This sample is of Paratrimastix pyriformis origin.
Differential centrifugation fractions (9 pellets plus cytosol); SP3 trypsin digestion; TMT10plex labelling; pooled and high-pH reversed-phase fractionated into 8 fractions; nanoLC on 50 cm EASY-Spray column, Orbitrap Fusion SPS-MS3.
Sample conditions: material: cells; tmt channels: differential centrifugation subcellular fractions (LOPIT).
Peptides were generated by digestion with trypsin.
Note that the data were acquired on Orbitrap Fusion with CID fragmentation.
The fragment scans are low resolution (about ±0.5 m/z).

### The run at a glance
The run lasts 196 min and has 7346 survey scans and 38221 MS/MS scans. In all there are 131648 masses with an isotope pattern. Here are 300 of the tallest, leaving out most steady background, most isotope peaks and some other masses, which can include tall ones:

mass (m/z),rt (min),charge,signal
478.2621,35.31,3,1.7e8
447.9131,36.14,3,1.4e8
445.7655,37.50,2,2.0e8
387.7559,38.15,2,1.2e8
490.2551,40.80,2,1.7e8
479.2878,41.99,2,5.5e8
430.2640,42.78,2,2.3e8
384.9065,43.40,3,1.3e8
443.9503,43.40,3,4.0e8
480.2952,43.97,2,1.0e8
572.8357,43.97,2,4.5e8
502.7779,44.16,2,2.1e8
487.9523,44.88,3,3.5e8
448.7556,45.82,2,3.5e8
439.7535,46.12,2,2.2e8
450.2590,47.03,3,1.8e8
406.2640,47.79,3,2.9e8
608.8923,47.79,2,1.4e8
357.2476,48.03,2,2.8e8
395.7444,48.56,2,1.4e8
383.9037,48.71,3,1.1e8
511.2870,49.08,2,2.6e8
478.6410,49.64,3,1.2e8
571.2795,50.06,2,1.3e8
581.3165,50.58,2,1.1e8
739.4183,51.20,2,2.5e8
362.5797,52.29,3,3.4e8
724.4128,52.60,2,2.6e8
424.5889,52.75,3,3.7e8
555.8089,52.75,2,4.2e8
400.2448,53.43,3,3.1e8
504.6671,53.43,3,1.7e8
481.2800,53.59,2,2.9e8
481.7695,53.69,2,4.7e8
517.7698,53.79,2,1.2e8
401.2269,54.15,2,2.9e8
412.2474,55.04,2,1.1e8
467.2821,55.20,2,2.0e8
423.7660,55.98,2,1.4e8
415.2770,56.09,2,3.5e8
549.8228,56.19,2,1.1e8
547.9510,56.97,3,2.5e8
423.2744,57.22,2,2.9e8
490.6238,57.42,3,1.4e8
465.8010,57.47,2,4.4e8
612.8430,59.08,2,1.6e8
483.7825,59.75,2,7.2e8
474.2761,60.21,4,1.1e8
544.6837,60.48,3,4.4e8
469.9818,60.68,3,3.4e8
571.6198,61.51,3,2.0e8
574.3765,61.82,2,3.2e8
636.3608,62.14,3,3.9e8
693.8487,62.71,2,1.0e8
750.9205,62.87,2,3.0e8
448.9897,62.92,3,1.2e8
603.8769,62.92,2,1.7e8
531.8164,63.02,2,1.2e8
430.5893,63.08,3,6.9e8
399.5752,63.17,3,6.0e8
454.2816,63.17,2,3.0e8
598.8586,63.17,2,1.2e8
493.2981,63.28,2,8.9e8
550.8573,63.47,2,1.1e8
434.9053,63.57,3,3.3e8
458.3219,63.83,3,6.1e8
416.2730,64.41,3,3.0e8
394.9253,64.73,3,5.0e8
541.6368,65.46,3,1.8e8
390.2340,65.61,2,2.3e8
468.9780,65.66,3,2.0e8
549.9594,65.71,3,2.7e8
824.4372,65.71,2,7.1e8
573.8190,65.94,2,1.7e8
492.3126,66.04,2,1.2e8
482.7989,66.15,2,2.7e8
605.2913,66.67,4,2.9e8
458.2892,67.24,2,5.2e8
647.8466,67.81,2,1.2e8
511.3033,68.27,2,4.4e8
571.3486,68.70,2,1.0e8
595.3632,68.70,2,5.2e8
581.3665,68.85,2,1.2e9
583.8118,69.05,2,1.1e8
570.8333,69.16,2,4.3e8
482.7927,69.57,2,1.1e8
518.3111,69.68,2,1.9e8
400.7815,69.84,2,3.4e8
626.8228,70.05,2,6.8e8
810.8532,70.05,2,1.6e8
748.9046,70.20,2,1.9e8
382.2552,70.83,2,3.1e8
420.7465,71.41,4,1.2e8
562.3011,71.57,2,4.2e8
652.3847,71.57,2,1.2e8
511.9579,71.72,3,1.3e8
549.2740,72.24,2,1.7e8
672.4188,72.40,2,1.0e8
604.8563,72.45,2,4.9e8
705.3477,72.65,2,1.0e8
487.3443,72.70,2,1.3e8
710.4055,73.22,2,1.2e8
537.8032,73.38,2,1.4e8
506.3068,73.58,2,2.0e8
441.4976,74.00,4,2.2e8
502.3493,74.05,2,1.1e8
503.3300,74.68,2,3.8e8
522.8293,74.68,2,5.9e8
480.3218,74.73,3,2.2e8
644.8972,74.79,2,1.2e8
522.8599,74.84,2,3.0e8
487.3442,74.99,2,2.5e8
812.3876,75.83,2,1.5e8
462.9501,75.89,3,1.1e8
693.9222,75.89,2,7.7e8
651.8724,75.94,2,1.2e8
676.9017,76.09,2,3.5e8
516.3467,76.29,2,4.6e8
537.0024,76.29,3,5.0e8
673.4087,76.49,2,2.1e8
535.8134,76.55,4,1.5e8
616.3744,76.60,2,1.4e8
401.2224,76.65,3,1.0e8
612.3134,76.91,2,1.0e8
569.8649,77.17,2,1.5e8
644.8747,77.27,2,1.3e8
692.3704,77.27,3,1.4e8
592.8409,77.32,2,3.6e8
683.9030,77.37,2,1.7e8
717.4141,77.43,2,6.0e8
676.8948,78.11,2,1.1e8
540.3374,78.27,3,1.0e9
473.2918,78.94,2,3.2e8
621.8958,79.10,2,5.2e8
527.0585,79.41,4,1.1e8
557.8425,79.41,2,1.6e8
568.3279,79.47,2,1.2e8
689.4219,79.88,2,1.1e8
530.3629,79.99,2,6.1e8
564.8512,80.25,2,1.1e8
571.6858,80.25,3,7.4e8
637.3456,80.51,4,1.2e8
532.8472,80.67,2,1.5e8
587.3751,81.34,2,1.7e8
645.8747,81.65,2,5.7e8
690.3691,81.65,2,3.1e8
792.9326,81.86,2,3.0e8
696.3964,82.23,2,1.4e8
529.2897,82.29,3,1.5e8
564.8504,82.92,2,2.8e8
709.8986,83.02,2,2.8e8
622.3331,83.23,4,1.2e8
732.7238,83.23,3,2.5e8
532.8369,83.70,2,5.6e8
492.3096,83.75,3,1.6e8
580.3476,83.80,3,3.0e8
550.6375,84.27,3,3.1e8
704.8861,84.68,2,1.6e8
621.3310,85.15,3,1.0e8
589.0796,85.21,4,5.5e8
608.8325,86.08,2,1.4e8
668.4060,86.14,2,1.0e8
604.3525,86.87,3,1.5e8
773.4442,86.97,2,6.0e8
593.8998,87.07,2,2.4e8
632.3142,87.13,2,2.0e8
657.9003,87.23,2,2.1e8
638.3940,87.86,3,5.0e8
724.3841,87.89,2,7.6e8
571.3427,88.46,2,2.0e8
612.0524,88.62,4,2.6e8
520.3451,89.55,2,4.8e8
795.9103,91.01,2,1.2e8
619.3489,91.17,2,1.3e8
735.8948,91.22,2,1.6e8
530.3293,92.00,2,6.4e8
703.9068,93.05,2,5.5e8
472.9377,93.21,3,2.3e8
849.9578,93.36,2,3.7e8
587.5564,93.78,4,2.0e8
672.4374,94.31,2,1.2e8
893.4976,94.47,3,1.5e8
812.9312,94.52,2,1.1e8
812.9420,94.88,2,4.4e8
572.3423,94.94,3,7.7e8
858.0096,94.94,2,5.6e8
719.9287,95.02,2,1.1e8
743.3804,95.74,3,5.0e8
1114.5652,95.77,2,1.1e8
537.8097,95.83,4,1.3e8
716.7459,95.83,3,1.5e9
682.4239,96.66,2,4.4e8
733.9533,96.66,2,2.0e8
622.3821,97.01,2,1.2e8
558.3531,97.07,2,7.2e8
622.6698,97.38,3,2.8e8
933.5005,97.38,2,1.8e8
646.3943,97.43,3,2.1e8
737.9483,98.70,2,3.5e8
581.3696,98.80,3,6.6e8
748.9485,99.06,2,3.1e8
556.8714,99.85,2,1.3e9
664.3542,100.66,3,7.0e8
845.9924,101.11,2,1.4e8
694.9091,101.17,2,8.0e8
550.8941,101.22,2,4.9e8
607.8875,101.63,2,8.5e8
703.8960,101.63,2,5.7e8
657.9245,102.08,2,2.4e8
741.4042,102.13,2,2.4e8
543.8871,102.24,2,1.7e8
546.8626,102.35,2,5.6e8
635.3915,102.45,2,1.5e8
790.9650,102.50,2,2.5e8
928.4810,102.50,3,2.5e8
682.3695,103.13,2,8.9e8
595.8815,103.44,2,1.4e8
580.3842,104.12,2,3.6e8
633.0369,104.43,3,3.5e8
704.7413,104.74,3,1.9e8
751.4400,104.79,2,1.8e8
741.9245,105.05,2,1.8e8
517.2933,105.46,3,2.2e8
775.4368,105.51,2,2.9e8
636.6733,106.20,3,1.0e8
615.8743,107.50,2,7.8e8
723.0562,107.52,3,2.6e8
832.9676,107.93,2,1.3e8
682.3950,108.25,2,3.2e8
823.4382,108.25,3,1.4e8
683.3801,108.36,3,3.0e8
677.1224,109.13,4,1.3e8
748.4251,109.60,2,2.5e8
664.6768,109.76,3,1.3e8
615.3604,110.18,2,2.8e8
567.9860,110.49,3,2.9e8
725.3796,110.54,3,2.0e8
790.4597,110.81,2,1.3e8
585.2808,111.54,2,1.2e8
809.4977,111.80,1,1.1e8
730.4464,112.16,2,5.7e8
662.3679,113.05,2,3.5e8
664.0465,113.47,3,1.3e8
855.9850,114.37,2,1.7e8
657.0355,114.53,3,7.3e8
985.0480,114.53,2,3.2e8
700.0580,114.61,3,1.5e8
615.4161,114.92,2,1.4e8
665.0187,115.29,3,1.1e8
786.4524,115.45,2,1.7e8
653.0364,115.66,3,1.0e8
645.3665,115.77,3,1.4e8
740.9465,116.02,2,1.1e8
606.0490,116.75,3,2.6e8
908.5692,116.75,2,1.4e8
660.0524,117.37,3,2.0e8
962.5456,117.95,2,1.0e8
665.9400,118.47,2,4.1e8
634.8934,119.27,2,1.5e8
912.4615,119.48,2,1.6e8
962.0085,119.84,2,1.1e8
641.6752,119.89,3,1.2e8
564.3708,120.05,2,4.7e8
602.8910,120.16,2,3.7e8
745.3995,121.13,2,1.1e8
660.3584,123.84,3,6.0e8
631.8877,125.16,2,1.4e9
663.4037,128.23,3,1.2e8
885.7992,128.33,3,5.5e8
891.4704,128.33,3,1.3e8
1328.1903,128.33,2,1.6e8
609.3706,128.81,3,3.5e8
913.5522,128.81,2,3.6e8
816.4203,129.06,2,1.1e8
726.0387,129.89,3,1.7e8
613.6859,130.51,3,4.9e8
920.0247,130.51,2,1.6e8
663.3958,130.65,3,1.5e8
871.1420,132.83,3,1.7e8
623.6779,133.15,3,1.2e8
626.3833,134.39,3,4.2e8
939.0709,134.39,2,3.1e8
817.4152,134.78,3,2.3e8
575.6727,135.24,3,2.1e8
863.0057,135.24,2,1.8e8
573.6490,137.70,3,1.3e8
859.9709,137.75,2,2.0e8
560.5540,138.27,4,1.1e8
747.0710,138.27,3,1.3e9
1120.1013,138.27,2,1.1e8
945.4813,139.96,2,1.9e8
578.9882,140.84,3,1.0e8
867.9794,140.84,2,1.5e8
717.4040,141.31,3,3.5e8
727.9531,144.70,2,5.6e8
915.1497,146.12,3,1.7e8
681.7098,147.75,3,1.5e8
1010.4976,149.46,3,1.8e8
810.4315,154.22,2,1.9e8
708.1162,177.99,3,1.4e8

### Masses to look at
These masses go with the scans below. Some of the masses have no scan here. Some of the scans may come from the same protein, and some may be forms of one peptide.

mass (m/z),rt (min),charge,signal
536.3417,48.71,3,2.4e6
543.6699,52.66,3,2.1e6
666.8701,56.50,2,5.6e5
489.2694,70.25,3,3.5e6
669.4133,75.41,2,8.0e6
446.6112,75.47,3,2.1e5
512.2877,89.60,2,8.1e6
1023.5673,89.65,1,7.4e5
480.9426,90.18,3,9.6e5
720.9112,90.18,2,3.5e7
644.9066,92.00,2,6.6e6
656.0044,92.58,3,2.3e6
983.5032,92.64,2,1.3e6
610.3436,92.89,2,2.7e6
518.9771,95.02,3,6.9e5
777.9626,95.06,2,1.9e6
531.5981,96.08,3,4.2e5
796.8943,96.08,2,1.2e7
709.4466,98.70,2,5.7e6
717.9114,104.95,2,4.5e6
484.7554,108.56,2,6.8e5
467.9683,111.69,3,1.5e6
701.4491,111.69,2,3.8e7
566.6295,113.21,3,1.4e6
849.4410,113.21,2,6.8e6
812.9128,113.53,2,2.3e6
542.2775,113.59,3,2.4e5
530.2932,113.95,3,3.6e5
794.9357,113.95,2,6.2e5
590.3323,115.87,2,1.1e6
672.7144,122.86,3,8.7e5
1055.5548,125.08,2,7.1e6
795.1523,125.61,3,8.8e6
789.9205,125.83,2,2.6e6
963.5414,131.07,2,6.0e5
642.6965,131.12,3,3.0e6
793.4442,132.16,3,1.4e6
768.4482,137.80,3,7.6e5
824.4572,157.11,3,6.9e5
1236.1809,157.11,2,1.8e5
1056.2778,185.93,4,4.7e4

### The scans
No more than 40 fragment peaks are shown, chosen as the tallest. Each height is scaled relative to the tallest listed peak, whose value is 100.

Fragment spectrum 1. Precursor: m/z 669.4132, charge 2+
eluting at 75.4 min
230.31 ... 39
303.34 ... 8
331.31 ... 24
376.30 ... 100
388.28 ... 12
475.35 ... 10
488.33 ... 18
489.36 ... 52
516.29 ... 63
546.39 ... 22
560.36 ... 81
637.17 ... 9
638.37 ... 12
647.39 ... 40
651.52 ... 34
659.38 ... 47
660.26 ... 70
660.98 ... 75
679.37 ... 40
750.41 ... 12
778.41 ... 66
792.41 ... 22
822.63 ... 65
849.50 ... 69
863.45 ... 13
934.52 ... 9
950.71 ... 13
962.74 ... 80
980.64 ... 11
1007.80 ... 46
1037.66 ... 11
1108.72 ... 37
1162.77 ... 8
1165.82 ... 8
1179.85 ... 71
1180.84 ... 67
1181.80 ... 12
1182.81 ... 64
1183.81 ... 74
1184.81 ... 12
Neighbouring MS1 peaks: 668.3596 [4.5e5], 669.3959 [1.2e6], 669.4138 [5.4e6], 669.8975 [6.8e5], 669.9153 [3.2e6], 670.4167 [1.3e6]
Assignments:
- a1, 303.34
- b1, 331.31
- y1, 376.30
- b2, 388.28
- a3, 488.33
- y2, 489.36
- b3, 516.29
- y3, 560.36
- y4, 659.38
- p-H2O 2+, 660.26
- b4, 679.37
- a5, 750.41
- b5, 778.41
- y5, 822.63
- b6, 849.50
- a7, 934.52
- y6, 950.71
- y7, 1007.80
Sequence: [+229.1629]-TGQYVAIK[+229.1629]
Posterior probability: 0.99
From: MAPK/MAK/MRK overlapping kinase (PAPYR_1548, A0ABQ8UVT8)

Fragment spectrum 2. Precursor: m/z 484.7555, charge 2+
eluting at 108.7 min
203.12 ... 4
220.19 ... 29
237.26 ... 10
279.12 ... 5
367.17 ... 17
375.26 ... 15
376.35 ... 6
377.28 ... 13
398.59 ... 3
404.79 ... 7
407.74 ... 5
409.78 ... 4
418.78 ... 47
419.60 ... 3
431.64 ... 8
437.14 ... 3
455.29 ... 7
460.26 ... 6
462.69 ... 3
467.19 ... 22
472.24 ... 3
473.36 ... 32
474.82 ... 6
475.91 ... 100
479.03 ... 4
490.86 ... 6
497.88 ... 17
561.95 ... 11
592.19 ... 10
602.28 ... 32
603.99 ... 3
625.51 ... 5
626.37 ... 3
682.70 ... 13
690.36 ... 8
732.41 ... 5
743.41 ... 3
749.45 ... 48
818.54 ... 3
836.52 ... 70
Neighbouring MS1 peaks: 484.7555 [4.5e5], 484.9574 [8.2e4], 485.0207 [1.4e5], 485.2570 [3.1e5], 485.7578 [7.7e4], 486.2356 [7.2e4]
Assignments: -
Sequence: unknown

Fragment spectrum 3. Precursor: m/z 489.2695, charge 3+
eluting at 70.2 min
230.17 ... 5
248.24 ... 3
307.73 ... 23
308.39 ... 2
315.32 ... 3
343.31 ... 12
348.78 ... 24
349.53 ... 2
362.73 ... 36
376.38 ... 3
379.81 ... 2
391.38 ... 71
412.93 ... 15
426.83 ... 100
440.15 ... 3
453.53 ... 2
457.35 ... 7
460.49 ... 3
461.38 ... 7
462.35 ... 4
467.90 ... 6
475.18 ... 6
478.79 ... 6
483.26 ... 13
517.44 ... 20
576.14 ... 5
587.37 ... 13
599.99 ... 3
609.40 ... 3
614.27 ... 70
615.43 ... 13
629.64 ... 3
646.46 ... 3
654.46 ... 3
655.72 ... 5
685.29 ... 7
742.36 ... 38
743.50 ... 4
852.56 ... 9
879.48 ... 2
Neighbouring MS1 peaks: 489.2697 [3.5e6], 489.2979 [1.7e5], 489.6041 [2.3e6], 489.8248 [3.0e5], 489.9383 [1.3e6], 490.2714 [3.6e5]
Assignments:
- y5 2+, 307.73
- a1, 315.32
- b1 or y6 2+, 343.31
- b4 2+, 362.73
- b5 2+, 391.38
- b6 2+, 426.83
- y8 2+, 440.15
- b7 2+, 475.18
- p-H2O 3+, 483.26
- y4, 517.44
- b3, 587.37
- y5, 614.27
- y5 isotope, 615.43
- b10 2+, 646.46
- y6, 685.29
- y7, 742.36
- y7 isotope, 743.50
- b6, 852.56
- y8, 879.48
Sequence: [+229.1629]-IFPHGAPPMNR
Posterior probability: 0.99
From: 3-beta hydroxysteroid dehydrogenase (PAPYR_2135, A0ABQ8UQW1)

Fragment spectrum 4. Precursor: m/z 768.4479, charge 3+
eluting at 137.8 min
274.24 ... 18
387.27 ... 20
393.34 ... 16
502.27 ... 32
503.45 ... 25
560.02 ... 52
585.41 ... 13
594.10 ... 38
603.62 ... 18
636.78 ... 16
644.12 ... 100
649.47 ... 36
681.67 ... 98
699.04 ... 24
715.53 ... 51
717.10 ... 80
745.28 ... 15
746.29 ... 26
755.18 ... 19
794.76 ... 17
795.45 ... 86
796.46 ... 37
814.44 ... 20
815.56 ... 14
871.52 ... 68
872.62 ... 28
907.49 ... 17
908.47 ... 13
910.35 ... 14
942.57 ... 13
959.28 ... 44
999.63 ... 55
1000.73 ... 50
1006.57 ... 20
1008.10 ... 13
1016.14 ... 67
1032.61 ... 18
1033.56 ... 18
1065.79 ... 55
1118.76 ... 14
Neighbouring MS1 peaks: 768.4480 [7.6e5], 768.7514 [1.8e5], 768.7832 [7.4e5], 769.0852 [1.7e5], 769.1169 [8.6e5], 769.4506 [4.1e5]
Assignments:
- y2, 274.24
- y3, 387.27
- b3, 502.27
- b9 2+, 560.02
- b10 2+, 603.62
- b11-H2O 2+, 644.12
- b12 2+, 681.67
- y6, 715.53
- b13 2+, 717.10
- b14 2+, 745.28
- y15 2+, 755.18
- b6, 795.45
- b6 isotope, 796.46
- y7, 814.44
- y8, 871.52
- y8 isotope, 872.62
- y9, 942.57
- b18 2+, 959.28
- y10, 999.63
- b19-H2O 2+, 1006.57
- b9, 1118.76
Sequence: [+229.1629]-GSQPPVPLISVGAGVNDVLVR
Posterior probability: 0.99
From: Hydrolase (PAPYR_455, A0ABQ8UVR1)

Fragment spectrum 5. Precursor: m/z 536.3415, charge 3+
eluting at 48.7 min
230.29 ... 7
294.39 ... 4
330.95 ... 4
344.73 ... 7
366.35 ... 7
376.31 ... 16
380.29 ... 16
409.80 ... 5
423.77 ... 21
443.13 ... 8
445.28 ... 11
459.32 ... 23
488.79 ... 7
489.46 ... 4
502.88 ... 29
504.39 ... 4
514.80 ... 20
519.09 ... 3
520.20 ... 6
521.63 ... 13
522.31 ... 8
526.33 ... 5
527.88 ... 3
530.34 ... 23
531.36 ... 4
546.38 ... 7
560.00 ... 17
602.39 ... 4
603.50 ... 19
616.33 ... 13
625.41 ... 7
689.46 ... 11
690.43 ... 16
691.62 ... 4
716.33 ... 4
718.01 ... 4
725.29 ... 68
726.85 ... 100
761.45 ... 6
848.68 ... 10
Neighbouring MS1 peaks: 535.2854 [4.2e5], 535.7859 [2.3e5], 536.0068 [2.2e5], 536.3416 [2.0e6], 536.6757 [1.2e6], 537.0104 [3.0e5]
Assignments:
- b1 2+, 294.39
- b2 2+, 344.73
- y1, 376.31
- b3 2+, 380.29
- b4 2+, 423.77
- b5 2+, 459.32
- y2, 489.46
- b6 2+, 502.88
- b7-H2O 2+, 522.31
- p-H2O 3+, 530.34
- y3, 546.38
- b8 2+, 560.00
- y4, 603.50
- b9 2+, 616.33
- y5, 690.43
- y5 isotope, 691.62
- y6, 761.45
- y7, 848.68
Sequence: [+229.1629]-K[+229.1629]TASASGGIK[+229.1629]
Posterior probability: 0.99
From: Histone H3 (PAPYR_2629, A0ABQ8URU0)

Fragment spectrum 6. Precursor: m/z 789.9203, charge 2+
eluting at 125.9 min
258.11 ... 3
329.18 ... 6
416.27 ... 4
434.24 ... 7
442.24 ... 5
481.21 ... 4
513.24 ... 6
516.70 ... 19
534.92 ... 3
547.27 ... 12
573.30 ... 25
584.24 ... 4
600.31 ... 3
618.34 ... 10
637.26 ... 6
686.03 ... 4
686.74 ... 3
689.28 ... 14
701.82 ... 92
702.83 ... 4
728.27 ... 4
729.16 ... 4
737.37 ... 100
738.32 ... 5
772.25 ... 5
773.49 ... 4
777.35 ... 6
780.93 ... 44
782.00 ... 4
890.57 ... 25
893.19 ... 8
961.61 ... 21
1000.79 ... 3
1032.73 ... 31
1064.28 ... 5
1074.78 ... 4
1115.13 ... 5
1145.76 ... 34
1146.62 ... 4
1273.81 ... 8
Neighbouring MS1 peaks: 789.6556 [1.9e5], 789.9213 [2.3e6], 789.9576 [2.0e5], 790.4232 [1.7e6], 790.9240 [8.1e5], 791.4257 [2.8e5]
Assignments:
- y4-H2O, 416.27
- y4, 434.24
- y5, 547.27
- y6-H2O, 600.31
- y6, 618.34
- y7 or b4-NH3, 689.28
- b5, 777.35
- p-H2O 2+, 780.93
- b6, 890.57
- b7, 961.61
- b8, 1032.73
- b9, 1145.76
- b9 isotope, 1146.62
- b10, 1273.81
Sequence: [+229.1629]-FQSNAIAALQEAS
Posterior probability: 0.99
From: a variant or close relative of Histone H3 (PAPYR_2629, A0ABQ8URU0)

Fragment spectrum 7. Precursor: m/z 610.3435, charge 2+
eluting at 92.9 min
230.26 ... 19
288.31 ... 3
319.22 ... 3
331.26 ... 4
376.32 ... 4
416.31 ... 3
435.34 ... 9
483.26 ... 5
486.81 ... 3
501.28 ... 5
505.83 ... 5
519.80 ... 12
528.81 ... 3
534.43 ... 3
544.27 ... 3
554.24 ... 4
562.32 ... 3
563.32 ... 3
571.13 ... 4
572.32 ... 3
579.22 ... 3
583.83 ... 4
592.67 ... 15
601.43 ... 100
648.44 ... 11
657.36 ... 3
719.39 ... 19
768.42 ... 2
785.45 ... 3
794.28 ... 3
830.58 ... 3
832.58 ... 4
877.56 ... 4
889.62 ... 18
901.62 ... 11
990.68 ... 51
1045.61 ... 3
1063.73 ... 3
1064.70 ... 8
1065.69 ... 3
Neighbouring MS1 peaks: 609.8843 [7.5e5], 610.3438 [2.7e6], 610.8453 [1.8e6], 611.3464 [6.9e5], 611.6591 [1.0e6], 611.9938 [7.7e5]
Assignments:
- b2, 230.26
- y2, 288.31
- b3, 331.26
- y3, 435.34
- b5-H2O, 483.26
- b5, 501.28
- y4, 534.43
- b6, 572.32
- p-H2O 2+, 601.43
- y5, 648.44
- y6, 719.39
- b8-NH3, 768.42
- b8, 785.45
- y7, 832.58
- y8, 889.62
- y9, 990.68
- b10, 1045.61
Sequence: TQTGLANVFLR
Posterior probability: 0.99
From: Rho-related protein rac1A (PAPYR_7226, A0ABQ8UJ44)

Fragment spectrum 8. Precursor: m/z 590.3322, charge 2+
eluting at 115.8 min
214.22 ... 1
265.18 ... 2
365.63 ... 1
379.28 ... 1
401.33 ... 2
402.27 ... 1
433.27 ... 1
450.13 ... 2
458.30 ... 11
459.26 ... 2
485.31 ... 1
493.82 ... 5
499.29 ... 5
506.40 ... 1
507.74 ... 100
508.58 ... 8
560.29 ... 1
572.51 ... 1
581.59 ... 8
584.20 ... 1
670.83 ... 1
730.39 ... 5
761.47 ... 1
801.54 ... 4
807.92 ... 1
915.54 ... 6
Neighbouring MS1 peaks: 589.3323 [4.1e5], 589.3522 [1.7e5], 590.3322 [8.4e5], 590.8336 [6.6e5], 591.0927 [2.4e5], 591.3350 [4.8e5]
Assignments:
- y2, 265.18
- y4, 450.13
- b7 2+, 458.30
- b2, 459.26
- b3, 560.29
- b5, 730.39
- b6, 801.54
- b7, 915.54
Sequence: [+229.1629]-TQTGLANVF
Posterior probability: 0.90
From: Rho-related protein rac1A (PAPYR_7226, A0ABQ8UJ44)

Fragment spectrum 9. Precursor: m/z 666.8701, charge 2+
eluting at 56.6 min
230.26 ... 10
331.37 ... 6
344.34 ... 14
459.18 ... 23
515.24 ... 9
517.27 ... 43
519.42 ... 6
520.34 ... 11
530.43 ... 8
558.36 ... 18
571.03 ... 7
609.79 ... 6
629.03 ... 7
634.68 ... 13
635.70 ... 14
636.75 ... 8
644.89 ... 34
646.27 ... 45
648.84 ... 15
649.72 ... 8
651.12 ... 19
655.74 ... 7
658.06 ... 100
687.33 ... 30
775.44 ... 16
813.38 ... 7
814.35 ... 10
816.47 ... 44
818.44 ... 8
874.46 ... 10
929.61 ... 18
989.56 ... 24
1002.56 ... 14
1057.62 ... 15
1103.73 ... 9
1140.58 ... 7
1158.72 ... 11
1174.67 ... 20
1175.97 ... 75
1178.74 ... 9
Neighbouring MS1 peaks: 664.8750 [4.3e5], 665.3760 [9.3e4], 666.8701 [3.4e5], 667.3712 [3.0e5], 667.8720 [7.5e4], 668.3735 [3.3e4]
Assignments:
- b1, 331.37
- b2, 459.18
- y4, 517.27
- a3, 530.43
- b3, 558.36
- y5, 646.27
- p-H2O 2+, 658.06
- b4, 687.33
- y6, 775.44
- b5, 816.47
- y7, 874.46
- b6, 929.61
- y8, 1002.56
- b7, 1057.62
- b8-H2O, 1140.58
- b8, 1158.72
Sequence: [+229.1629]-TQVEELQTR
Posterior probability: 0.99
From: Uncharacterized protein (PAPYR_7713, A0ABQ8UC85)

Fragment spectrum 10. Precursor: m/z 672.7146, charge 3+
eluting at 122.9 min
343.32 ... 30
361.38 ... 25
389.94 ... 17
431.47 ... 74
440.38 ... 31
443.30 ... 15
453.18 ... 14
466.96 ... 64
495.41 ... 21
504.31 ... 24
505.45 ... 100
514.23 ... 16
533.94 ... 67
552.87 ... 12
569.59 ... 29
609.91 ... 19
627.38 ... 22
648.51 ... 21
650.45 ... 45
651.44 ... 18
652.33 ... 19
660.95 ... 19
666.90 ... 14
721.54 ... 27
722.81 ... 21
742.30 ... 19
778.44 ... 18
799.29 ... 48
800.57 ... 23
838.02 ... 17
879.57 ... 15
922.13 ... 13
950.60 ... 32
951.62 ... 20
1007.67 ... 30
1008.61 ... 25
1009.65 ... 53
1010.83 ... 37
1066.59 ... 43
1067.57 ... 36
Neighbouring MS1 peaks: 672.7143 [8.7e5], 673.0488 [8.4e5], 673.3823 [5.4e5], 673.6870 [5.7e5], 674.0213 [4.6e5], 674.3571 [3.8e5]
Assignments:
- b1, 343.32
- b6 2+, 389.94
- b2, 440.38
- y3, 443.30
- b9-H2O 2+, 495.41
- b9 2+, 504.31
- y9 2+, 505.45
- y4, 514.23
- y10 2+, 533.94
- b10 2+, 552.87
- y11 2+, 569.59
- y5, 627.38
- y13 2+, 648.51
- b4, 650.45
- b4 isotope, 651.44
- p-H2O 3+, 666.90
- b5, 721.54
- y6, 742.30
- b6 or b15-H2O 2+, 778.44
- y7, 799.29
- b7, 879.57
- b8, 950.60
- b8 isotope, 951.62
- b9, 1007.67
- y9, 1009.65
- y9 isotope, 1010.83
- y10, 1066.59
- y10 isotope, 1067.57
Sequence: [+229.1629]-LPPLAGTAGPLGDLAMHR
Posterior probability: 0.99
From: Hydrolase (PAPYR_455, A0ABQ8UVR1)

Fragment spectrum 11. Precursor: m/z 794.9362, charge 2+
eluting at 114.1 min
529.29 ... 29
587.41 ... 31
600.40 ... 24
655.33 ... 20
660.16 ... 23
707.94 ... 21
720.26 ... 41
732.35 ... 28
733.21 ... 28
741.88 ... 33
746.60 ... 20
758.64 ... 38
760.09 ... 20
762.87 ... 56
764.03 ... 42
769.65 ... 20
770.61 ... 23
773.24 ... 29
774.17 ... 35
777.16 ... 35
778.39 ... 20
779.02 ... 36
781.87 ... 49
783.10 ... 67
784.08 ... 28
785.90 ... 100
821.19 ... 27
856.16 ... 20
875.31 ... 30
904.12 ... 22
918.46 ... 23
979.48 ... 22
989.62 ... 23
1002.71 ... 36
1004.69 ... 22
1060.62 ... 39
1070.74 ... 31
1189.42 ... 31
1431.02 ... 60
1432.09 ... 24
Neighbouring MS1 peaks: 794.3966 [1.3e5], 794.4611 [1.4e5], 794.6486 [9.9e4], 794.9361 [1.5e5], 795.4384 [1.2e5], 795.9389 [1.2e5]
Assignments:
- b3, 529.29
- b4, 600.40
- p-H2O 2+, 785.90
- y8, 918.46
- y9, 989.62
- y10, 1060.62
- b9, 1070.74
- y11, 1189.42
Sequence: [+229.1629]-GLEAAASQLWASR
Posterior probability: 0.99
From: Hydrolase (PAPYR_455, A0ABQ8UVR1)

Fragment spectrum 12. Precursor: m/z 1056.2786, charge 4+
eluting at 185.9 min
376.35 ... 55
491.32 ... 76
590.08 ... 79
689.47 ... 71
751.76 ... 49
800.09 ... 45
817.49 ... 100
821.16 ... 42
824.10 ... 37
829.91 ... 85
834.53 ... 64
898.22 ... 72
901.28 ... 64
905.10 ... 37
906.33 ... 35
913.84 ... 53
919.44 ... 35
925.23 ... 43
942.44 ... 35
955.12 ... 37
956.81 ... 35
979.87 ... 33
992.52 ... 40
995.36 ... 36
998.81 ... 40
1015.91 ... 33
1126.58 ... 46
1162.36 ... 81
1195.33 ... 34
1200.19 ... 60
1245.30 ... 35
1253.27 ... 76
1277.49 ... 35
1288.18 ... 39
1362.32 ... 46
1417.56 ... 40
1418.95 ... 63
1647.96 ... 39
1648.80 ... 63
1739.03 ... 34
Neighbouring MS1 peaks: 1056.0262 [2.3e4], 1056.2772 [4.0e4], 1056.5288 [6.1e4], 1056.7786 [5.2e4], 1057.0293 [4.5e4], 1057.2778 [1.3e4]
Assignments:
- y1, 376.35
- y2 or b2, 491.32
- y4, 689.47
- y5, 817.49
- b5, 834.53
- b12, 1647.96
Sequence: [+229.1629]-TC[+57.0215]MLVSYTSNNFPTEYLATVFDNYETLQVVDK[+229.1629] at M+1
Posterior probability: 0.55
From: Rho-related protein rac1A (PAPYR_7226, A0ABQ8UJ44), if the peptide is right

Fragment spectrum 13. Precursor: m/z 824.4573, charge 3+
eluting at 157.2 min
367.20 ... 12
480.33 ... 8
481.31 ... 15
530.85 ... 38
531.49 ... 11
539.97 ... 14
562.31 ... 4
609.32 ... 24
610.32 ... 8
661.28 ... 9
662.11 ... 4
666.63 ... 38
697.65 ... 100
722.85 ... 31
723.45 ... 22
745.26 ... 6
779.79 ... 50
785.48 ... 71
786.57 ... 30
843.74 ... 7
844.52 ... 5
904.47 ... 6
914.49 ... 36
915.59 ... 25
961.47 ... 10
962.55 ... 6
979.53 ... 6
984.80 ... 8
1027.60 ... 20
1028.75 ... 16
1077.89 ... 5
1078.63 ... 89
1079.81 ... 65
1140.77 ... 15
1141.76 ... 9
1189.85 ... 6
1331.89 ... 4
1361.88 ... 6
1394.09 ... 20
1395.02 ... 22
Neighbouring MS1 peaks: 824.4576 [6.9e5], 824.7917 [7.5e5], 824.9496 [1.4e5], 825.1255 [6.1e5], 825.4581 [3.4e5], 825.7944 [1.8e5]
Assignments:
- b8 2+, 539.97
- b3, 562.31
- b4, 661.28
- b4 isotope, 662.11
- b11 2+, 666.63
- y13 2+, 697.65
- b12 2+, 722.85
- b13 2+, 779.79
- y7, 785.48
- y7 isotope, 786.57
- y8, 914.49
- y8 isotope, 915.59
- b7-H2O, 961.47
- b7, 979.53
- b17 2+, 984.80
- y9, 1027.60
- y9 isotope, 1028.75
- b8, 1078.63
- b8 isotope, 1079.81
- y10, 1140.77
- y10 isotope, 1141.76
- b11, 1331.89
Sequence: [+229.1629]-QGFVC[+57.0215]GTVPGVLLEPALESLR
Posterior probability: 0.90
From: RNA helicase (PAPYR_9742, A0ABQ8U7N6)

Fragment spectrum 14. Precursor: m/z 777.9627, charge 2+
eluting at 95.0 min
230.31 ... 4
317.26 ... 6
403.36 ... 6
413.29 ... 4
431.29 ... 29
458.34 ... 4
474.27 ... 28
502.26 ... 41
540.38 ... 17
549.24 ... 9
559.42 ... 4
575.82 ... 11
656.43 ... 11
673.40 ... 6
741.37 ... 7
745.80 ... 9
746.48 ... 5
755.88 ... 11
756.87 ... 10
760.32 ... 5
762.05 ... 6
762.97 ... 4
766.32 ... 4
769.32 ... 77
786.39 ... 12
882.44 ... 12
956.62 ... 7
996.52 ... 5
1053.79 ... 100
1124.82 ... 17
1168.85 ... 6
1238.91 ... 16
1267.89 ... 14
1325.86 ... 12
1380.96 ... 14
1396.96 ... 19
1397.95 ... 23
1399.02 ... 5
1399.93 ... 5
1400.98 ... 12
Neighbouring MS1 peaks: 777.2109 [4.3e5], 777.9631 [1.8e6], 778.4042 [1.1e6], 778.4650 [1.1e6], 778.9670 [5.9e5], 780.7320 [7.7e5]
Assignments:
- b1, 317.26
- a2, 403.36
- b2-H2O, 413.29
- b2, 431.29
- y4, 458.34
- a3, 474.27
- b3, 502.26
- y5, 559.42
- b5, 656.43
- y6, 673.40
- a6, 741.37
- p-H2O 2+, 769.32
- y7, 786.39
- b7, 882.44
- y9, 956.62
- b8, 996.52
- y10, 1053.79
- y11, 1124.82
- b10, 1168.85
- y12, 1238.91
- b11, 1267.89
- b12, 1380.96
Sequence: [+229.1629]-SNAPGILNTAVIR
Posterior probability: 0.99
From: 3-beta hydroxysteroid dehydrogenase (PAPYR_2135, A0ABQ8UQW1)

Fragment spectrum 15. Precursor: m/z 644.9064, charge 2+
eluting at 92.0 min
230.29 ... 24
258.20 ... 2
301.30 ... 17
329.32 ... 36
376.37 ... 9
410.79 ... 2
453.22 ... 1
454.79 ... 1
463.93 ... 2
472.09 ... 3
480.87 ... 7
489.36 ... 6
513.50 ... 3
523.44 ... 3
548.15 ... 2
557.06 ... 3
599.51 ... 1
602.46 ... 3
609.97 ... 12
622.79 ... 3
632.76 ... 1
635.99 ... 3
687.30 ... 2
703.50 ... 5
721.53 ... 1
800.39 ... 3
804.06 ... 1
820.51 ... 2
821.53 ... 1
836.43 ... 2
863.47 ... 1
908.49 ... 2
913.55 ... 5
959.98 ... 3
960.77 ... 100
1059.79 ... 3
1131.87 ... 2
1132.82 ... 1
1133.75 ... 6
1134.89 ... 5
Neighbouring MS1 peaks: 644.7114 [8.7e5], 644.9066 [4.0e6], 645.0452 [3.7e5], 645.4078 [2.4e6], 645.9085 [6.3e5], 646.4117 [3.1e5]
Assignments:
- a1, 301.30
- b1, 329.32
- y1, 376.37
- y6 2+, 480.87
- y2, 489.36
- y3, 602.46
- p-H2O 2+, 635.99
- y4, 703.50
- b5, 800.39
- b6, 913.55
- y6, 960.77
Sequence: [+229.1629]-VPC[+57.0215]TLIK[+229.1629]
Posterior probability: 0.99
From: Exosome complex exonuclease RRP4 (PAPYR_5667, A0ABQ8UGW2)

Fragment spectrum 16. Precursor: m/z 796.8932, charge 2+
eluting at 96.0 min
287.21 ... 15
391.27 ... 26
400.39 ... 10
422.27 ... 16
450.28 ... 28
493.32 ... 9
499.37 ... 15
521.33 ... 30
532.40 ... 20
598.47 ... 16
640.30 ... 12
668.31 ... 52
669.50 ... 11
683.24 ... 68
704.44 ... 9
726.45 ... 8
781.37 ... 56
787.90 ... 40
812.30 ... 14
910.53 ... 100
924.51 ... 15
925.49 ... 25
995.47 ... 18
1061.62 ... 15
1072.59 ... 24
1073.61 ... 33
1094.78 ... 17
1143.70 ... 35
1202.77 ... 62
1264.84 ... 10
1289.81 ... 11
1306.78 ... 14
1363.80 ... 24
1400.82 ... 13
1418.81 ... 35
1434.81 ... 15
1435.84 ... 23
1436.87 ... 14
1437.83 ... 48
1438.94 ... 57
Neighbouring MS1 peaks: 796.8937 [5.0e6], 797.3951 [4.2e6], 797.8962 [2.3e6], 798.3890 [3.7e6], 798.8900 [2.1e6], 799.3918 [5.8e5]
Assignments:
- b1, 287.21
- y3, 391.27
- a2, 422.27
- b2, 450.28
- a3, 493.32
- b3, 521.33
- b4, 668.31
- b4 isotope, 669.50
- y5, 683.24
- b5, 781.37
- p-H2O 2+, 787.90
- y6, 812.30
- b6, 910.53
- y7, 925.49
- y8, 1072.59
- b7, 1073.61
- y9, 1143.70
- b8, 1202.77
- b9, 1289.81
- y10, 1306.78
- b10, 1418.81
Sequence: [+229.1629]-GYAFIEYESER
Posterior probability: 0.99
From: U1 small nuclear ribonucleoprotein 70 kDa (PAPYR_979, A0ABQ8UT90)

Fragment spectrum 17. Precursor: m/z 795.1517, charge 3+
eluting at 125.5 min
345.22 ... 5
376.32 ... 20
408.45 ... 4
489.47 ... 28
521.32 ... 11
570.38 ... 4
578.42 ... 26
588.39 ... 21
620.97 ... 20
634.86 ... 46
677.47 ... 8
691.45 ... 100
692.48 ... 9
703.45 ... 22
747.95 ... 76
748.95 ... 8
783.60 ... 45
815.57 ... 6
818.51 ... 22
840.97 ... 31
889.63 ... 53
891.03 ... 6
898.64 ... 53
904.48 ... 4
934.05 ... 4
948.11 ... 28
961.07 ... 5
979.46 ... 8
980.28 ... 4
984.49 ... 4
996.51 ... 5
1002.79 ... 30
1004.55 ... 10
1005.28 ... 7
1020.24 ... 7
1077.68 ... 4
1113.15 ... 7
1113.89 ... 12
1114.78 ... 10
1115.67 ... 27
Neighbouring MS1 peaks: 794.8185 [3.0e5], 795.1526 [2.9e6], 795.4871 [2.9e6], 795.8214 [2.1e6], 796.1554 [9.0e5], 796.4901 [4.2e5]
Assignments:
- b1, 345.22
- y1, 376.32
- b3 2+, 408.45
- y2, 489.47
- b5 2+, 521.32
- y3-H2O, 570.38
- b6 2+, 578.42
- y3, 588.39
- b7 2+, 634.86
- b8 2+, 691.45
- y4, 703.45
- b9 2+, 747.95
- b10 2+, 783.60
- b3, 815.57
- y5, 818.51
- b11 2+, 840.97
- y6, 889.63
- b12 2+, 898.64
- b13 2+, 948.11
- y7, 1002.79
- b14 2+, 1004.55
- y14 2+, 1020.24
- y8, 1115.67
Sequence: [+229.1629]-DIK[+229.1629]PENILIADDVLK[+229.1629]
Posterior probability: 0.99
From: MAPK/MAK/MRK overlapping kinase (PAPYR_1548, A0ABQ8UVT8)

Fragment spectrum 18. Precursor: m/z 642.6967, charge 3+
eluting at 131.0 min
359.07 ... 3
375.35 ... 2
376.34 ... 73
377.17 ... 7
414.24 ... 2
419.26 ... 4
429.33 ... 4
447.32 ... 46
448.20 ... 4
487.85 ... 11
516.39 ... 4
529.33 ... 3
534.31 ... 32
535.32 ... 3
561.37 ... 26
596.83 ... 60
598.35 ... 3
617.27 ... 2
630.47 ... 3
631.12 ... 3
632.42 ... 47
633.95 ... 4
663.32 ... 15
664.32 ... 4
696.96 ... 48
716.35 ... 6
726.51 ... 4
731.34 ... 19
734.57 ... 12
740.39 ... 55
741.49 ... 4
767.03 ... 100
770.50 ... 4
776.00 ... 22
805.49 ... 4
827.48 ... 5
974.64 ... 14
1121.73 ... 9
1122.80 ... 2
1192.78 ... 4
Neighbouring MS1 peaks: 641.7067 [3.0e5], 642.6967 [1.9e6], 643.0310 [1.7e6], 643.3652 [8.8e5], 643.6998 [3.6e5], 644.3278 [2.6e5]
Assignments:
- y1, 376.34
- y1 isotope, 377.17
- y2-H2O, 429.33
- y2, 447.32
- y2 isotope, 448.20
- b7 2+, 487.85
- y3-H2O, 516.39
- b3, 529.33
- y3, 534.31
- y3 isotope, 535.32
- b8 2+, 561.37
- b9 2+, 596.83
- b10 2+, 632.42
- y10-H2O 2+, 633.95
- y4, 663.32
- y4 isotope, 664.32
- b11 2+, 696.96
- b12-H2O 2+, 731.34
- y5, 734.57
- b12 2+, 740.39
- b13-H2O 2+, 767.03
- b5, 770.50
- b13 2+, 776.00
- y6, 805.49
- b6, 827.48
- b7, 974.64
- b8, 1121.73
- b8 isotope, 1122.80
- b9, 1192.78
Sequence: [+229.1629]-VAELQGFFAAESAK[+229.1629]
Posterior probability: 0.99
From: SH3 domain-containing protein (PAPYR_3065, A0ABQ8UNQ7)

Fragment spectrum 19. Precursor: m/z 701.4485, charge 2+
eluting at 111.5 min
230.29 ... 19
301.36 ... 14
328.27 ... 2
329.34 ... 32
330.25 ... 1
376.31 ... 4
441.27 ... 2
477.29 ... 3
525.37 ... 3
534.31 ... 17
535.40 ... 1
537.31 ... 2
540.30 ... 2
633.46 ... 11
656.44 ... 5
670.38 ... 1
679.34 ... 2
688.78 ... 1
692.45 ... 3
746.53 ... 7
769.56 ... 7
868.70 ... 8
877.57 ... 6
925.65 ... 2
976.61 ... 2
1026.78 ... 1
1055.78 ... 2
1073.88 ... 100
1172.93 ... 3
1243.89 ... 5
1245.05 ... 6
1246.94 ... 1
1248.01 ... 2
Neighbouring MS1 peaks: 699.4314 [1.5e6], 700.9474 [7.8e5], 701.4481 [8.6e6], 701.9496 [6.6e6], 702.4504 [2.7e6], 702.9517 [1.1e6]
Assignments:
- a1, 301.36
- b1, 329.34
- y1, 376.31
- y2, 477.29
- b3, 525.37
- y3, 534.31
- y3 isotope, 535.40
- y8 2+, 537.31
- y4, 633.46
- b4, 656.44
- p-H2O 2+, 692.45
- y5, 746.53
- b5, 769.56
- b6, 868.70
- y6, 877.57
- b7, 925.65
- y8-H2O, 1055.78
- y8, 1073.88
Sequence: [+229.1629]-VPVMLVGTK[+229.1629]
Posterior probability: 0.99
From: Rho-related protein rac1A (PAPYR_7226, A0ABQ8UJ44)

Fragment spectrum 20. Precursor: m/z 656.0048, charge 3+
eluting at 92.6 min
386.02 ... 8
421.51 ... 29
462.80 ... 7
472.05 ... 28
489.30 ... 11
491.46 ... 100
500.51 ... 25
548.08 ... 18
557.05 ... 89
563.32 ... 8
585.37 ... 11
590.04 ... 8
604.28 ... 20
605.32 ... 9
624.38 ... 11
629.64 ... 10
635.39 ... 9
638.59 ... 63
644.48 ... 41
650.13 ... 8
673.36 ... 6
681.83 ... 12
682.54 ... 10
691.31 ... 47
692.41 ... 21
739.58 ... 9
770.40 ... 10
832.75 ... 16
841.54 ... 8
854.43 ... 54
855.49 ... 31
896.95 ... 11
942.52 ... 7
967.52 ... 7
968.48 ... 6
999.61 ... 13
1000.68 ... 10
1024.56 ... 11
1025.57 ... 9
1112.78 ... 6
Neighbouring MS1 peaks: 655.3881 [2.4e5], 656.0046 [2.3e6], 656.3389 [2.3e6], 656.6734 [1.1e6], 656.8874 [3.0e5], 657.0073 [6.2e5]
Assignments:
- b7 2+, 421.51
- b8-H2O 2+, 462.80
- b8 2+, 472.05
- y3, 489.30
- b9-H2O 2+, 491.46
- b9 2+, 500.51
- b10-H2O 2+, 548.08
- b10 2+, 557.05
- y9 2+, 563.32
- b4, 585.37
- y10-H2O 2+, 590.04
- y4, 604.28
- y4 isotope, 605.32
- b5-H2O, 624.38
- b11 2+, 638.59
- p-H2O 3+, 650.13
- b12 2+, 681.83
- y5, 691.31
- y5 isotope, 692.41
- b13 2+, 739.58
- b6, 770.40
- b14 2+, 832.75
- b7, 841.54
- y6, 854.43
- y6 isotope, 855.49
- b8, 942.52
- y7, 967.52
- b9, 999.61
- b9 isotope, 1000.68
- y8, 1024.56
- y8 isotope, 1025.57
- b10, 1112.78
Sequence: [+229.1629]-VQGAGQATGLYSDWQR
Posterior probability: 0.99
From: RNA helicase (PAPYR_9742, A0ABQ8U7N6)

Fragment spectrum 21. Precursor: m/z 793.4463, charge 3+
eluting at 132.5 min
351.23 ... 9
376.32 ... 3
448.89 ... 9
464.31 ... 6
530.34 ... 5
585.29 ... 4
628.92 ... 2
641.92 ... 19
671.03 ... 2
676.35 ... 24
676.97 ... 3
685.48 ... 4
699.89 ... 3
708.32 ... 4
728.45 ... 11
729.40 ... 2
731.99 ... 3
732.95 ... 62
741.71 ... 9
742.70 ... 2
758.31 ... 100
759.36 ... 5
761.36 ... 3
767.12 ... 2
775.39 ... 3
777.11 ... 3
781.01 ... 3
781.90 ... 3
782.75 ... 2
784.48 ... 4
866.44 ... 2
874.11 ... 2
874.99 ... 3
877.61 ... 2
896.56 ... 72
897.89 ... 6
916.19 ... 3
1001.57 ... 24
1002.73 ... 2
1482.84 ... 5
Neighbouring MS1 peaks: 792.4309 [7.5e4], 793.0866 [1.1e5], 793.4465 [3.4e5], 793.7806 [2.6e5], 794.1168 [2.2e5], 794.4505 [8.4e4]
Assignments:
- y1, 376.32
- y7 2+, 448.89
- y3, 530.34
- b9 2+, 585.29
- b10 2+, 641.92
- b11-H2O 2+, 676.35
- b11 2+, 685.48
- b4, 708.32
- y5, 728.45
- y5 isotope, 729.40
- b12-H2O 2+, 732.95
- b12 2+, 741.71
- y7, 896.56
- b16-H2O 2+, 916.19
- b7 or y18 2+, 1001.57
- b12, 1482.84
Sequence: [+229.1629]-M[+15.9949]AEMPPVPALSLPAPTPGK[+229.1629]
Posterior probability: 0.60
Alternatives: [+229.1629]-MAEM[+15.9949]PPVPALSLPAPTPGK[+229.1629] (0.30)
Too few site-determining ions to place the modification firmly.
From: 3-beta hydroxysteroid dehydrogenase (PAPYR_2135, A0ABQ8UQW1)

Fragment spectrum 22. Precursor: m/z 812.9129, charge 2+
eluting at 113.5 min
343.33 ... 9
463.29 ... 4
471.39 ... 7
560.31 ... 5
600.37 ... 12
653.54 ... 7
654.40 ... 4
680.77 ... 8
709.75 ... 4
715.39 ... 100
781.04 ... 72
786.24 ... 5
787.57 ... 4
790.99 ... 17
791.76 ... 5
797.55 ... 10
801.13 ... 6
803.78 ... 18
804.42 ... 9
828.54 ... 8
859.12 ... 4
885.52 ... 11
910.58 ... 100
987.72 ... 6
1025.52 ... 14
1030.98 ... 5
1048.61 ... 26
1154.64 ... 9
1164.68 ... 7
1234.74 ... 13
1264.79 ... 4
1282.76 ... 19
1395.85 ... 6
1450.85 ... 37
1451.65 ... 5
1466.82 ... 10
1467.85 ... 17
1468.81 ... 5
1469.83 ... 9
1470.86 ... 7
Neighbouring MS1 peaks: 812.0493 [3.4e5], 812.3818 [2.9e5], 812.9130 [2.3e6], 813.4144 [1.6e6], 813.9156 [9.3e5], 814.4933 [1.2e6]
Assignments:
- b1, 343.33
- b2, 471.39
- y4-NH3, 560.31
- b3, 600.37
- b4, 715.39
- y6, 797.55
- p-H2O 2+, 803.78
- b5, 828.54
- b6, 885.52
- y7, 910.58
- y8, 1025.52
- b7, 1048.61
- y9, 1154.64
- b8, 1234.74
- y10, 1282.76
- b10, 1450.85
Sequence: [+229.1629]-LQEDLGYWTDR
Posterior probability: 0.99
From: Dynein regulatory complex subunit 2 (PAPYR_6326, A0ABQ8UK17)

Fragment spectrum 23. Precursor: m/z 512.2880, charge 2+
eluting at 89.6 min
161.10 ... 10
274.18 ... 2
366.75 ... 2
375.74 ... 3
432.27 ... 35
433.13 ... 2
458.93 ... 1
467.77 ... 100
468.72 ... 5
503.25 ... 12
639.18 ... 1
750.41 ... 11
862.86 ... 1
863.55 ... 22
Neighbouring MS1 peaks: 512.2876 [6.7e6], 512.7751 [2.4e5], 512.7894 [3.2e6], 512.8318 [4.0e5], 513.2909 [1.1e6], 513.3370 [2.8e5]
Assignments:
- y2, 161.10
- y3, 274.18
- b5 2+, 375.74
- y5, 432.27
- y5 isotope, 433.13
- p-H2O 2+, 503.25
- b5, 750.41
- b6, 863.55
Sequence: [+229.1629]-FQSSAIAA
Posterior probability: 0.85
From: Histone H3 (PAPYR_2629, A0ABQ8URU0)

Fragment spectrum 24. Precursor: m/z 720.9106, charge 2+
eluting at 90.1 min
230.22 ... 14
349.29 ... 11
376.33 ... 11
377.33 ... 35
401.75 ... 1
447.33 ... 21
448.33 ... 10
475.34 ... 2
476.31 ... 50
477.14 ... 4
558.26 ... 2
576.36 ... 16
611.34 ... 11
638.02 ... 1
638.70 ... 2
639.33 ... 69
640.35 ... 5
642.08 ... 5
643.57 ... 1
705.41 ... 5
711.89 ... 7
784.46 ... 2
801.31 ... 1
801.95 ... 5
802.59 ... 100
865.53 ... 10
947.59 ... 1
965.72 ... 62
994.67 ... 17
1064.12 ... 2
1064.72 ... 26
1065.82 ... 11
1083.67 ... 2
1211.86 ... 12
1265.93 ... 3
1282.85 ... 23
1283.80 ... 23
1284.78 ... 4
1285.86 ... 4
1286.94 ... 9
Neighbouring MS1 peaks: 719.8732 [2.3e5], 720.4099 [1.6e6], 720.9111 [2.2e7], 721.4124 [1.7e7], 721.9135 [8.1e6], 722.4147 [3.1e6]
Assignments:
- a1, 349.29
- y1, 376.33
- b1, 377.33
- y2, 447.33
- b2, 476.31
- b2 isotope, 477.14
- y3, 576.36
- a3, 611.34
- b3, 639.33
- b3 isotope, 640.35
- y4, 705.41
- p-H2O 2+, 711.89
- y5-H2O, 784.46
- y5, 802.59
- b5, 865.53
- y6-H2O, 947.59
- y6, 965.72
- b6, 994.67
- y7, 1064.72
- y7 isotope, 1065.82
Sequence: [+229.1629]-FVYPEEAK[+229.1629]
Posterior probability: 0.99
From: Rho-related protein rac1A (PAPYR_7226, A0ABQ8UJ44)

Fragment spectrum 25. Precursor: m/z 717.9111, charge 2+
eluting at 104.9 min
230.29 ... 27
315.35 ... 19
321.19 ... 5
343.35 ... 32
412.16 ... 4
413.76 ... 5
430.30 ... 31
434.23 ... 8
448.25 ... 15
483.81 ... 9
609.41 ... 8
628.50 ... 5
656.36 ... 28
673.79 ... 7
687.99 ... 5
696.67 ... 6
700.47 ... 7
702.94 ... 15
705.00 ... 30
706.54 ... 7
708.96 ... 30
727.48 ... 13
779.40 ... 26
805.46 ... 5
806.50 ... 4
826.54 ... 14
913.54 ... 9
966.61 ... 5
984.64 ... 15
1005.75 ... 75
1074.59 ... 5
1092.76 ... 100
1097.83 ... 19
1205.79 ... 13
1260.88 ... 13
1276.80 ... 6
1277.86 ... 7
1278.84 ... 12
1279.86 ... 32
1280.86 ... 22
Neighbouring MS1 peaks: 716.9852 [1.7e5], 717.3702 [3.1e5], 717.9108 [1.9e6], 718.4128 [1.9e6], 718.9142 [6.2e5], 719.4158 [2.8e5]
Assignments:
- a1, 315.35
- y2-NH3, 321.19
- b1, 343.35
- b2, 430.30
- y3-NH3, 434.23
- y5, 609.41
- a4, 628.50
- b4, 656.36
- p-H2O 2+, 708.96
- b5, 727.48
- y7, 779.40
- b6, 826.54
- b7, 913.54
- b8-H2O, 966.61
- b8, 984.64
- y9, 1005.75
- y10-H2O, 1074.59
- y10, 1092.76
- b9, 1097.83
- b10, 1260.88
Sequence: [+229.1629]-ISPEAVSALYR
Posterior probability: 0.99
From: Exosome complex exonuclease RRP4 (PAPYR_5667, A0ABQ8UGW2)

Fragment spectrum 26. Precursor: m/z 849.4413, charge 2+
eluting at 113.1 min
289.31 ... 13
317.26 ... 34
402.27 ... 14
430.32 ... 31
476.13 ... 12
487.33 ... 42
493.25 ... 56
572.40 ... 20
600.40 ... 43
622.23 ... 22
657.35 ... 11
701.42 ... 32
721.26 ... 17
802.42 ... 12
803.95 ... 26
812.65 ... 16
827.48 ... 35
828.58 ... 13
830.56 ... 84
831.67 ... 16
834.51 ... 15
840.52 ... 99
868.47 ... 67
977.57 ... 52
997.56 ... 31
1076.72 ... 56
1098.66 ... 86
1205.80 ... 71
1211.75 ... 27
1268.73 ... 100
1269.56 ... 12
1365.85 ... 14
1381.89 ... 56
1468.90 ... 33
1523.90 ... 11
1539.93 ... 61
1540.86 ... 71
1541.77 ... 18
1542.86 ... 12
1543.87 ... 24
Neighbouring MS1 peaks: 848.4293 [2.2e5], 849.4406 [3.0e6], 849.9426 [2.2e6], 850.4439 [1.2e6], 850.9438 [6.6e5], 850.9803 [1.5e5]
Assignments:
- a1, 289.31
- b1, 317.26
- a2, 402.27
- b2, 430.32
- y4-NH3, 476.13
- b3, 487.33
- y4, 493.25
- a4, 572.40
- b4, 600.40
- y5, 622.23
- b5, 701.42
- y6, 721.26
- b6-H2O, 812.65
- b6, 830.56
- b6 isotope, 831.67
- p-H2O 2+, 840.52
- y7, 868.47
- b7, 977.57
- y8, 997.56
- b8, 1076.72
- y9, 1098.66
- b9, 1205.80
- y10, 1211.75
- y11, 1268.73
- y11 isotope, 1269.56
- b10, 1365.85
- y12, 1381.89
- b12, 1523.90
Sequence: [+229.1629]-SLGLTEFVEC[+57.0215]SAR
Posterior probability: 0.99
From: Rho-related protein rac1A (PAPYR_7226, A0ABQ8UJ44)

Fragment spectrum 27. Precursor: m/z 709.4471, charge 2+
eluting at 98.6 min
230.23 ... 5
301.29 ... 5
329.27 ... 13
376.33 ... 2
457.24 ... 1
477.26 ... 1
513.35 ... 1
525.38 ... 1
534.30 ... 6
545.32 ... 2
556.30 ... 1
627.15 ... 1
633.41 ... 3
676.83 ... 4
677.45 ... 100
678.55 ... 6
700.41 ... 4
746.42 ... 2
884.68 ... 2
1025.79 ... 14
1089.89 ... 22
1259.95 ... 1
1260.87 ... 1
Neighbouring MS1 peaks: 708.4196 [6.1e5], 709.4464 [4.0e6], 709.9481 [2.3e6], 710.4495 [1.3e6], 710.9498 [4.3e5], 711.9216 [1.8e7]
Against scan 19, the neutral mass is about 16.00 Da heavier. Shared peaks include scan 19's b1, b3, y1, y2, y3 and y4. Shifted by that mass, divided by the ion's charge: that scan's y8 to 1089.89, y8 2+ to 545.32.
Assignments:
- a1, 301.29
- b1, 329.27
- y1, 376.33
- y2, 477.26
- b3, 525.38
- y3, 534.30
- y8 2+, 545.32
- y4, 633.41
- p-H2O 2+, 700.41
- y8, 1089.89
Sequence: [+229.1629]-VPVM[+15.9949]LVGTK[+229.1629]
Posterior probability: 0.99
From: Rho-related protein rac1A (PAPYR_7226, A0ABQ8UJ44)

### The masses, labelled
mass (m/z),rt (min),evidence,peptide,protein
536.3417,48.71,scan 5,[+229.1629]-K[+229.1629]TASASGGIK[+229.1629],Histone H3 (A0ABQ8URU0)
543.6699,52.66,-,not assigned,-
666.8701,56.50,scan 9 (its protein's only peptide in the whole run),[+229.1629]-TQVEELQTR,Uncharacterized protein (A0ABQ8UC85) (rests on one peptide)
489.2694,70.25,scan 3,[+229.1629]-IFPHGAPPMNR,3-beta hydroxysteroid dehydrogenase (A0ABQ8UQW1)
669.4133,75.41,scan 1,[+229.1629]-TGQYVAIK[+229.1629],MAPK/MAK/MRK overlapping kinase (A0ABQ8UVT8)
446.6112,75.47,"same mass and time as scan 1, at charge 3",[+229.1629]-TGQYVAIK[+229.1629],MAPK/MAK/MRK overlapping kinase (A0ABQ8UVT8)
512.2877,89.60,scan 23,[+229.1629]-FQSSAIAA,Histone H3 (A0ABQ8URU0)
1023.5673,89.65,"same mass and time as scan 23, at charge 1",[+229.1629]-FQSSAIAA,Histone H3 (A0ABQ8URU0)
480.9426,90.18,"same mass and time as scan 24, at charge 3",[+229.1629]-FVYPEEAK[+229.1629],Rho-related protein rac1A (A0ABQ8UJ44)
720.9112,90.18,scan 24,[+229.1629]-FVYPEEAK[+229.1629],Rho-related protein rac1A (A0ABQ8UJ44)
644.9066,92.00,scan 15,[+229.1629]-VPC[+57.0215]TLIK[+229.1629],Exosome complex exonuclease RRP4 (A0ABQ8UGW2)
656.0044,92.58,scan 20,[+229.1629]-VQGAGQATGLYSDWQR,RNA helicase (A0ABQ8U7N6)
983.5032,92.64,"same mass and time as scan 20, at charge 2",[+229.1629]-VQGAGQATGLYSDWQR,RNA helicase (A0ABQ8U7N6)
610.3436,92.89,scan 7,TQTGLANVFLR,Rho-related protein rac1A (A0ABQ8UJ44)
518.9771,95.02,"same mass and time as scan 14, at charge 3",[+229.1629]-SNAPGILNTAVIR,3-beta hydroxysteroid dehydrogenase (A0ABQ8UQW1)
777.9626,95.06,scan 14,[+229.1629]-SNAPGILNTAVIR,3-beta hydroxysteroid dehydrogenase (A0ABQ8UQW1)
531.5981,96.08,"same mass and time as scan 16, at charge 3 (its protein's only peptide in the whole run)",[+229.1629]-GYAFIEYESER,U1 small nuclear ribonucleoprotein 70 kDa (A0ABQ8UT90) (rests on one peptide)
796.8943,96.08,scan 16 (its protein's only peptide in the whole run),[+229.1629]-GYAFIEYESER,U1 small nuclear ribonucleoprotein 70 kDa (A0ABQ8UT90) (rests on one peptide)
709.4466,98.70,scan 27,[+229.1629]-VPVM[+15.9949]LVGTK[+229.1629],Rho-related protein rac1A (A0ABQ8UJ44)
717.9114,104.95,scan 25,[+229.1629]-ISPEAVSALYR,Exosome complex exonuclease RRP4 (A0ABQ8UGW2)
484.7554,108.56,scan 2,not assigned,-
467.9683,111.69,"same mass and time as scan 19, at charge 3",[+229.1629]-VPVMLVGTK[+229.1629],Rho-related protein rac1A (A0ABQ8UJ44)
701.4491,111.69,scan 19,[+229.1629]-VPVMLVGTK[+229.1629],Rho-related protein rac1A (A0ABQ8UJ44)
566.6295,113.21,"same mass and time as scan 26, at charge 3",[+229.1629]-SLGLTEFVEC[+57.0215]SAR,Rho-related protein rac1A (A0ABQ8UJ44)
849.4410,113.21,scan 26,[+229.1629]-SLGLTEFVEC[+57.0215]SAR,Rho-related protein rac1A (A0ABQ8UJ44)
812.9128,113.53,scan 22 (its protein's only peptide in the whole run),[+229.1629]-LQEDLGYWTDR,Dynein regulatory complex subunit 2 (A0ABQ8UK17) (rests on one peptide)
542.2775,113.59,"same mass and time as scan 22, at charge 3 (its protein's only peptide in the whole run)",[+229.1629]-LQEDLGYWTDR,Dynein regulatory complex subunit 2 (A0ABQ8UK17) (rests on one peptide)
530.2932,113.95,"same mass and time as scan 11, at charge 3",[+229.1629]-GLEAAASQLWASR,Hydrolase (A0ABQ8UVR1)
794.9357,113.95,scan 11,[+229.1629]-GLEAAASQLWASR,Hydrolase (A0ABQ8UVR1)
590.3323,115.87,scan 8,[+229.1629]-TQTGLANVF,Rho-related protein rac1A (A0ABQ8UJ44)
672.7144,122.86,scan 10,[+229.1629]-LPPLAGTAGPLGDLAMHR,Hydrolase (A0ABQ8UVR1)
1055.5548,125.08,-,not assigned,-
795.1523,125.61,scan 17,[+229.1629]-DIK[+229.1629]PENILIADDVLK[+229.1629],MAPK/MAK/MRK overlapping kinase (A0ABQ8UVT8)
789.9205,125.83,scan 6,[+229.1629]-FQSNAIAALQEAS,a variant or close relative of Histone H3 (A0ABQ8URU0)
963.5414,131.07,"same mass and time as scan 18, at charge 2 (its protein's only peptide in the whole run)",[+229.1629]-VAELQGFFAAESAK[+229.1629],SH3 domain-containing protein (A0ABQ8UNQ7) (rests on one peptide)
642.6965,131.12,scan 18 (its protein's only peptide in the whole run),[+229.1629]-VAELQGFFAAESAK[+229.1629],SH3 domain-containing protein (A0ABQ8UNQ7) (rests on one peptide)
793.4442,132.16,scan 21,[+229.1629]-M[+15.9949]AEMPPVPALSLPAPTPGK[+229.1629] (site uncertain),3-beta hydroxysteroid dehydrogenase (A0ABQ8UQW1)
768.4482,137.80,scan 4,[+229.1629]-GSQPPVPLISVGAGVNDVLVR,Hydrolase (A0ABQ8UVR1)
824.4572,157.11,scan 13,[+229.1629]-QGFVC[+57.0215]GTVPGVLLEPALESLR,RNA helicase (A0ABQ8U7N6)
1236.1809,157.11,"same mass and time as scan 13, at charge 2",[+229.1629]-QGFVC[+57.0215]GTVPGVLLEPALESLR,RNA helicase (A0ABQ8U7N6)
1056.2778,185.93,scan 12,[+229.1629]-TC[+57.0215]MLVSYTSNNFPTEYLATVFDNYETLQVVDK[+229.1629] at M+1 (uncertain),"Rho-related protein rac1A (A0ABQ8UJ44), if the peptide is right"

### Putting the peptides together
- Scans 1 and 17: 2 peptides of MAPK/MAK/MRK overlapping kinase (PAPYR_1548, A0ABQ8UVT8). These scans cover residues 26-33 and 128-142 of its 570 residues.
- Scans 3, 14 and 21: 3 peptides of 3-beta hydroxysteroid dehydrogenase (PAPYR_2135, A0ABQ8UQW1). These scans cover residues 162-174, 295-313 and 352-362 of its 483 residues.
- Scans 4, 10 and 11: 3 peptides of Hydrolase (PAPYR_455, A0ABQ8UVR1). These scans cover residues 237-257, 613-630 and 1150-1162 of its 1192 residues.
- Scans 5, 6 and 23: 3 peptides of Histone H3 (PAPYR_2629, A0ABQ8URU0) or of its close relatives.
- Scans 7, 8, 19, 24, 26 and 27: 5 peptides of Rho-related protein rac1A (PAPYR_7226, A0ABQ8UJ44). These scans cover residues 142-150, 165-172 and 177-200 of its 222 residues. Scan 12 may belong here too.
- Scans 13 and 20: 2 peptides of RNA helicase (PAPYR_9742, A0ABQ8U7N6). These scans cover residues 256-276 and 692-707 of its 753 residues.
- Scans 15 and 25: 2 peptides of Exosome complex exonuclease RRP4 (PAPYR_5667, A0ABQ8UGW2). These scans cover residues 153-159 and 221-231 of its 295 residues.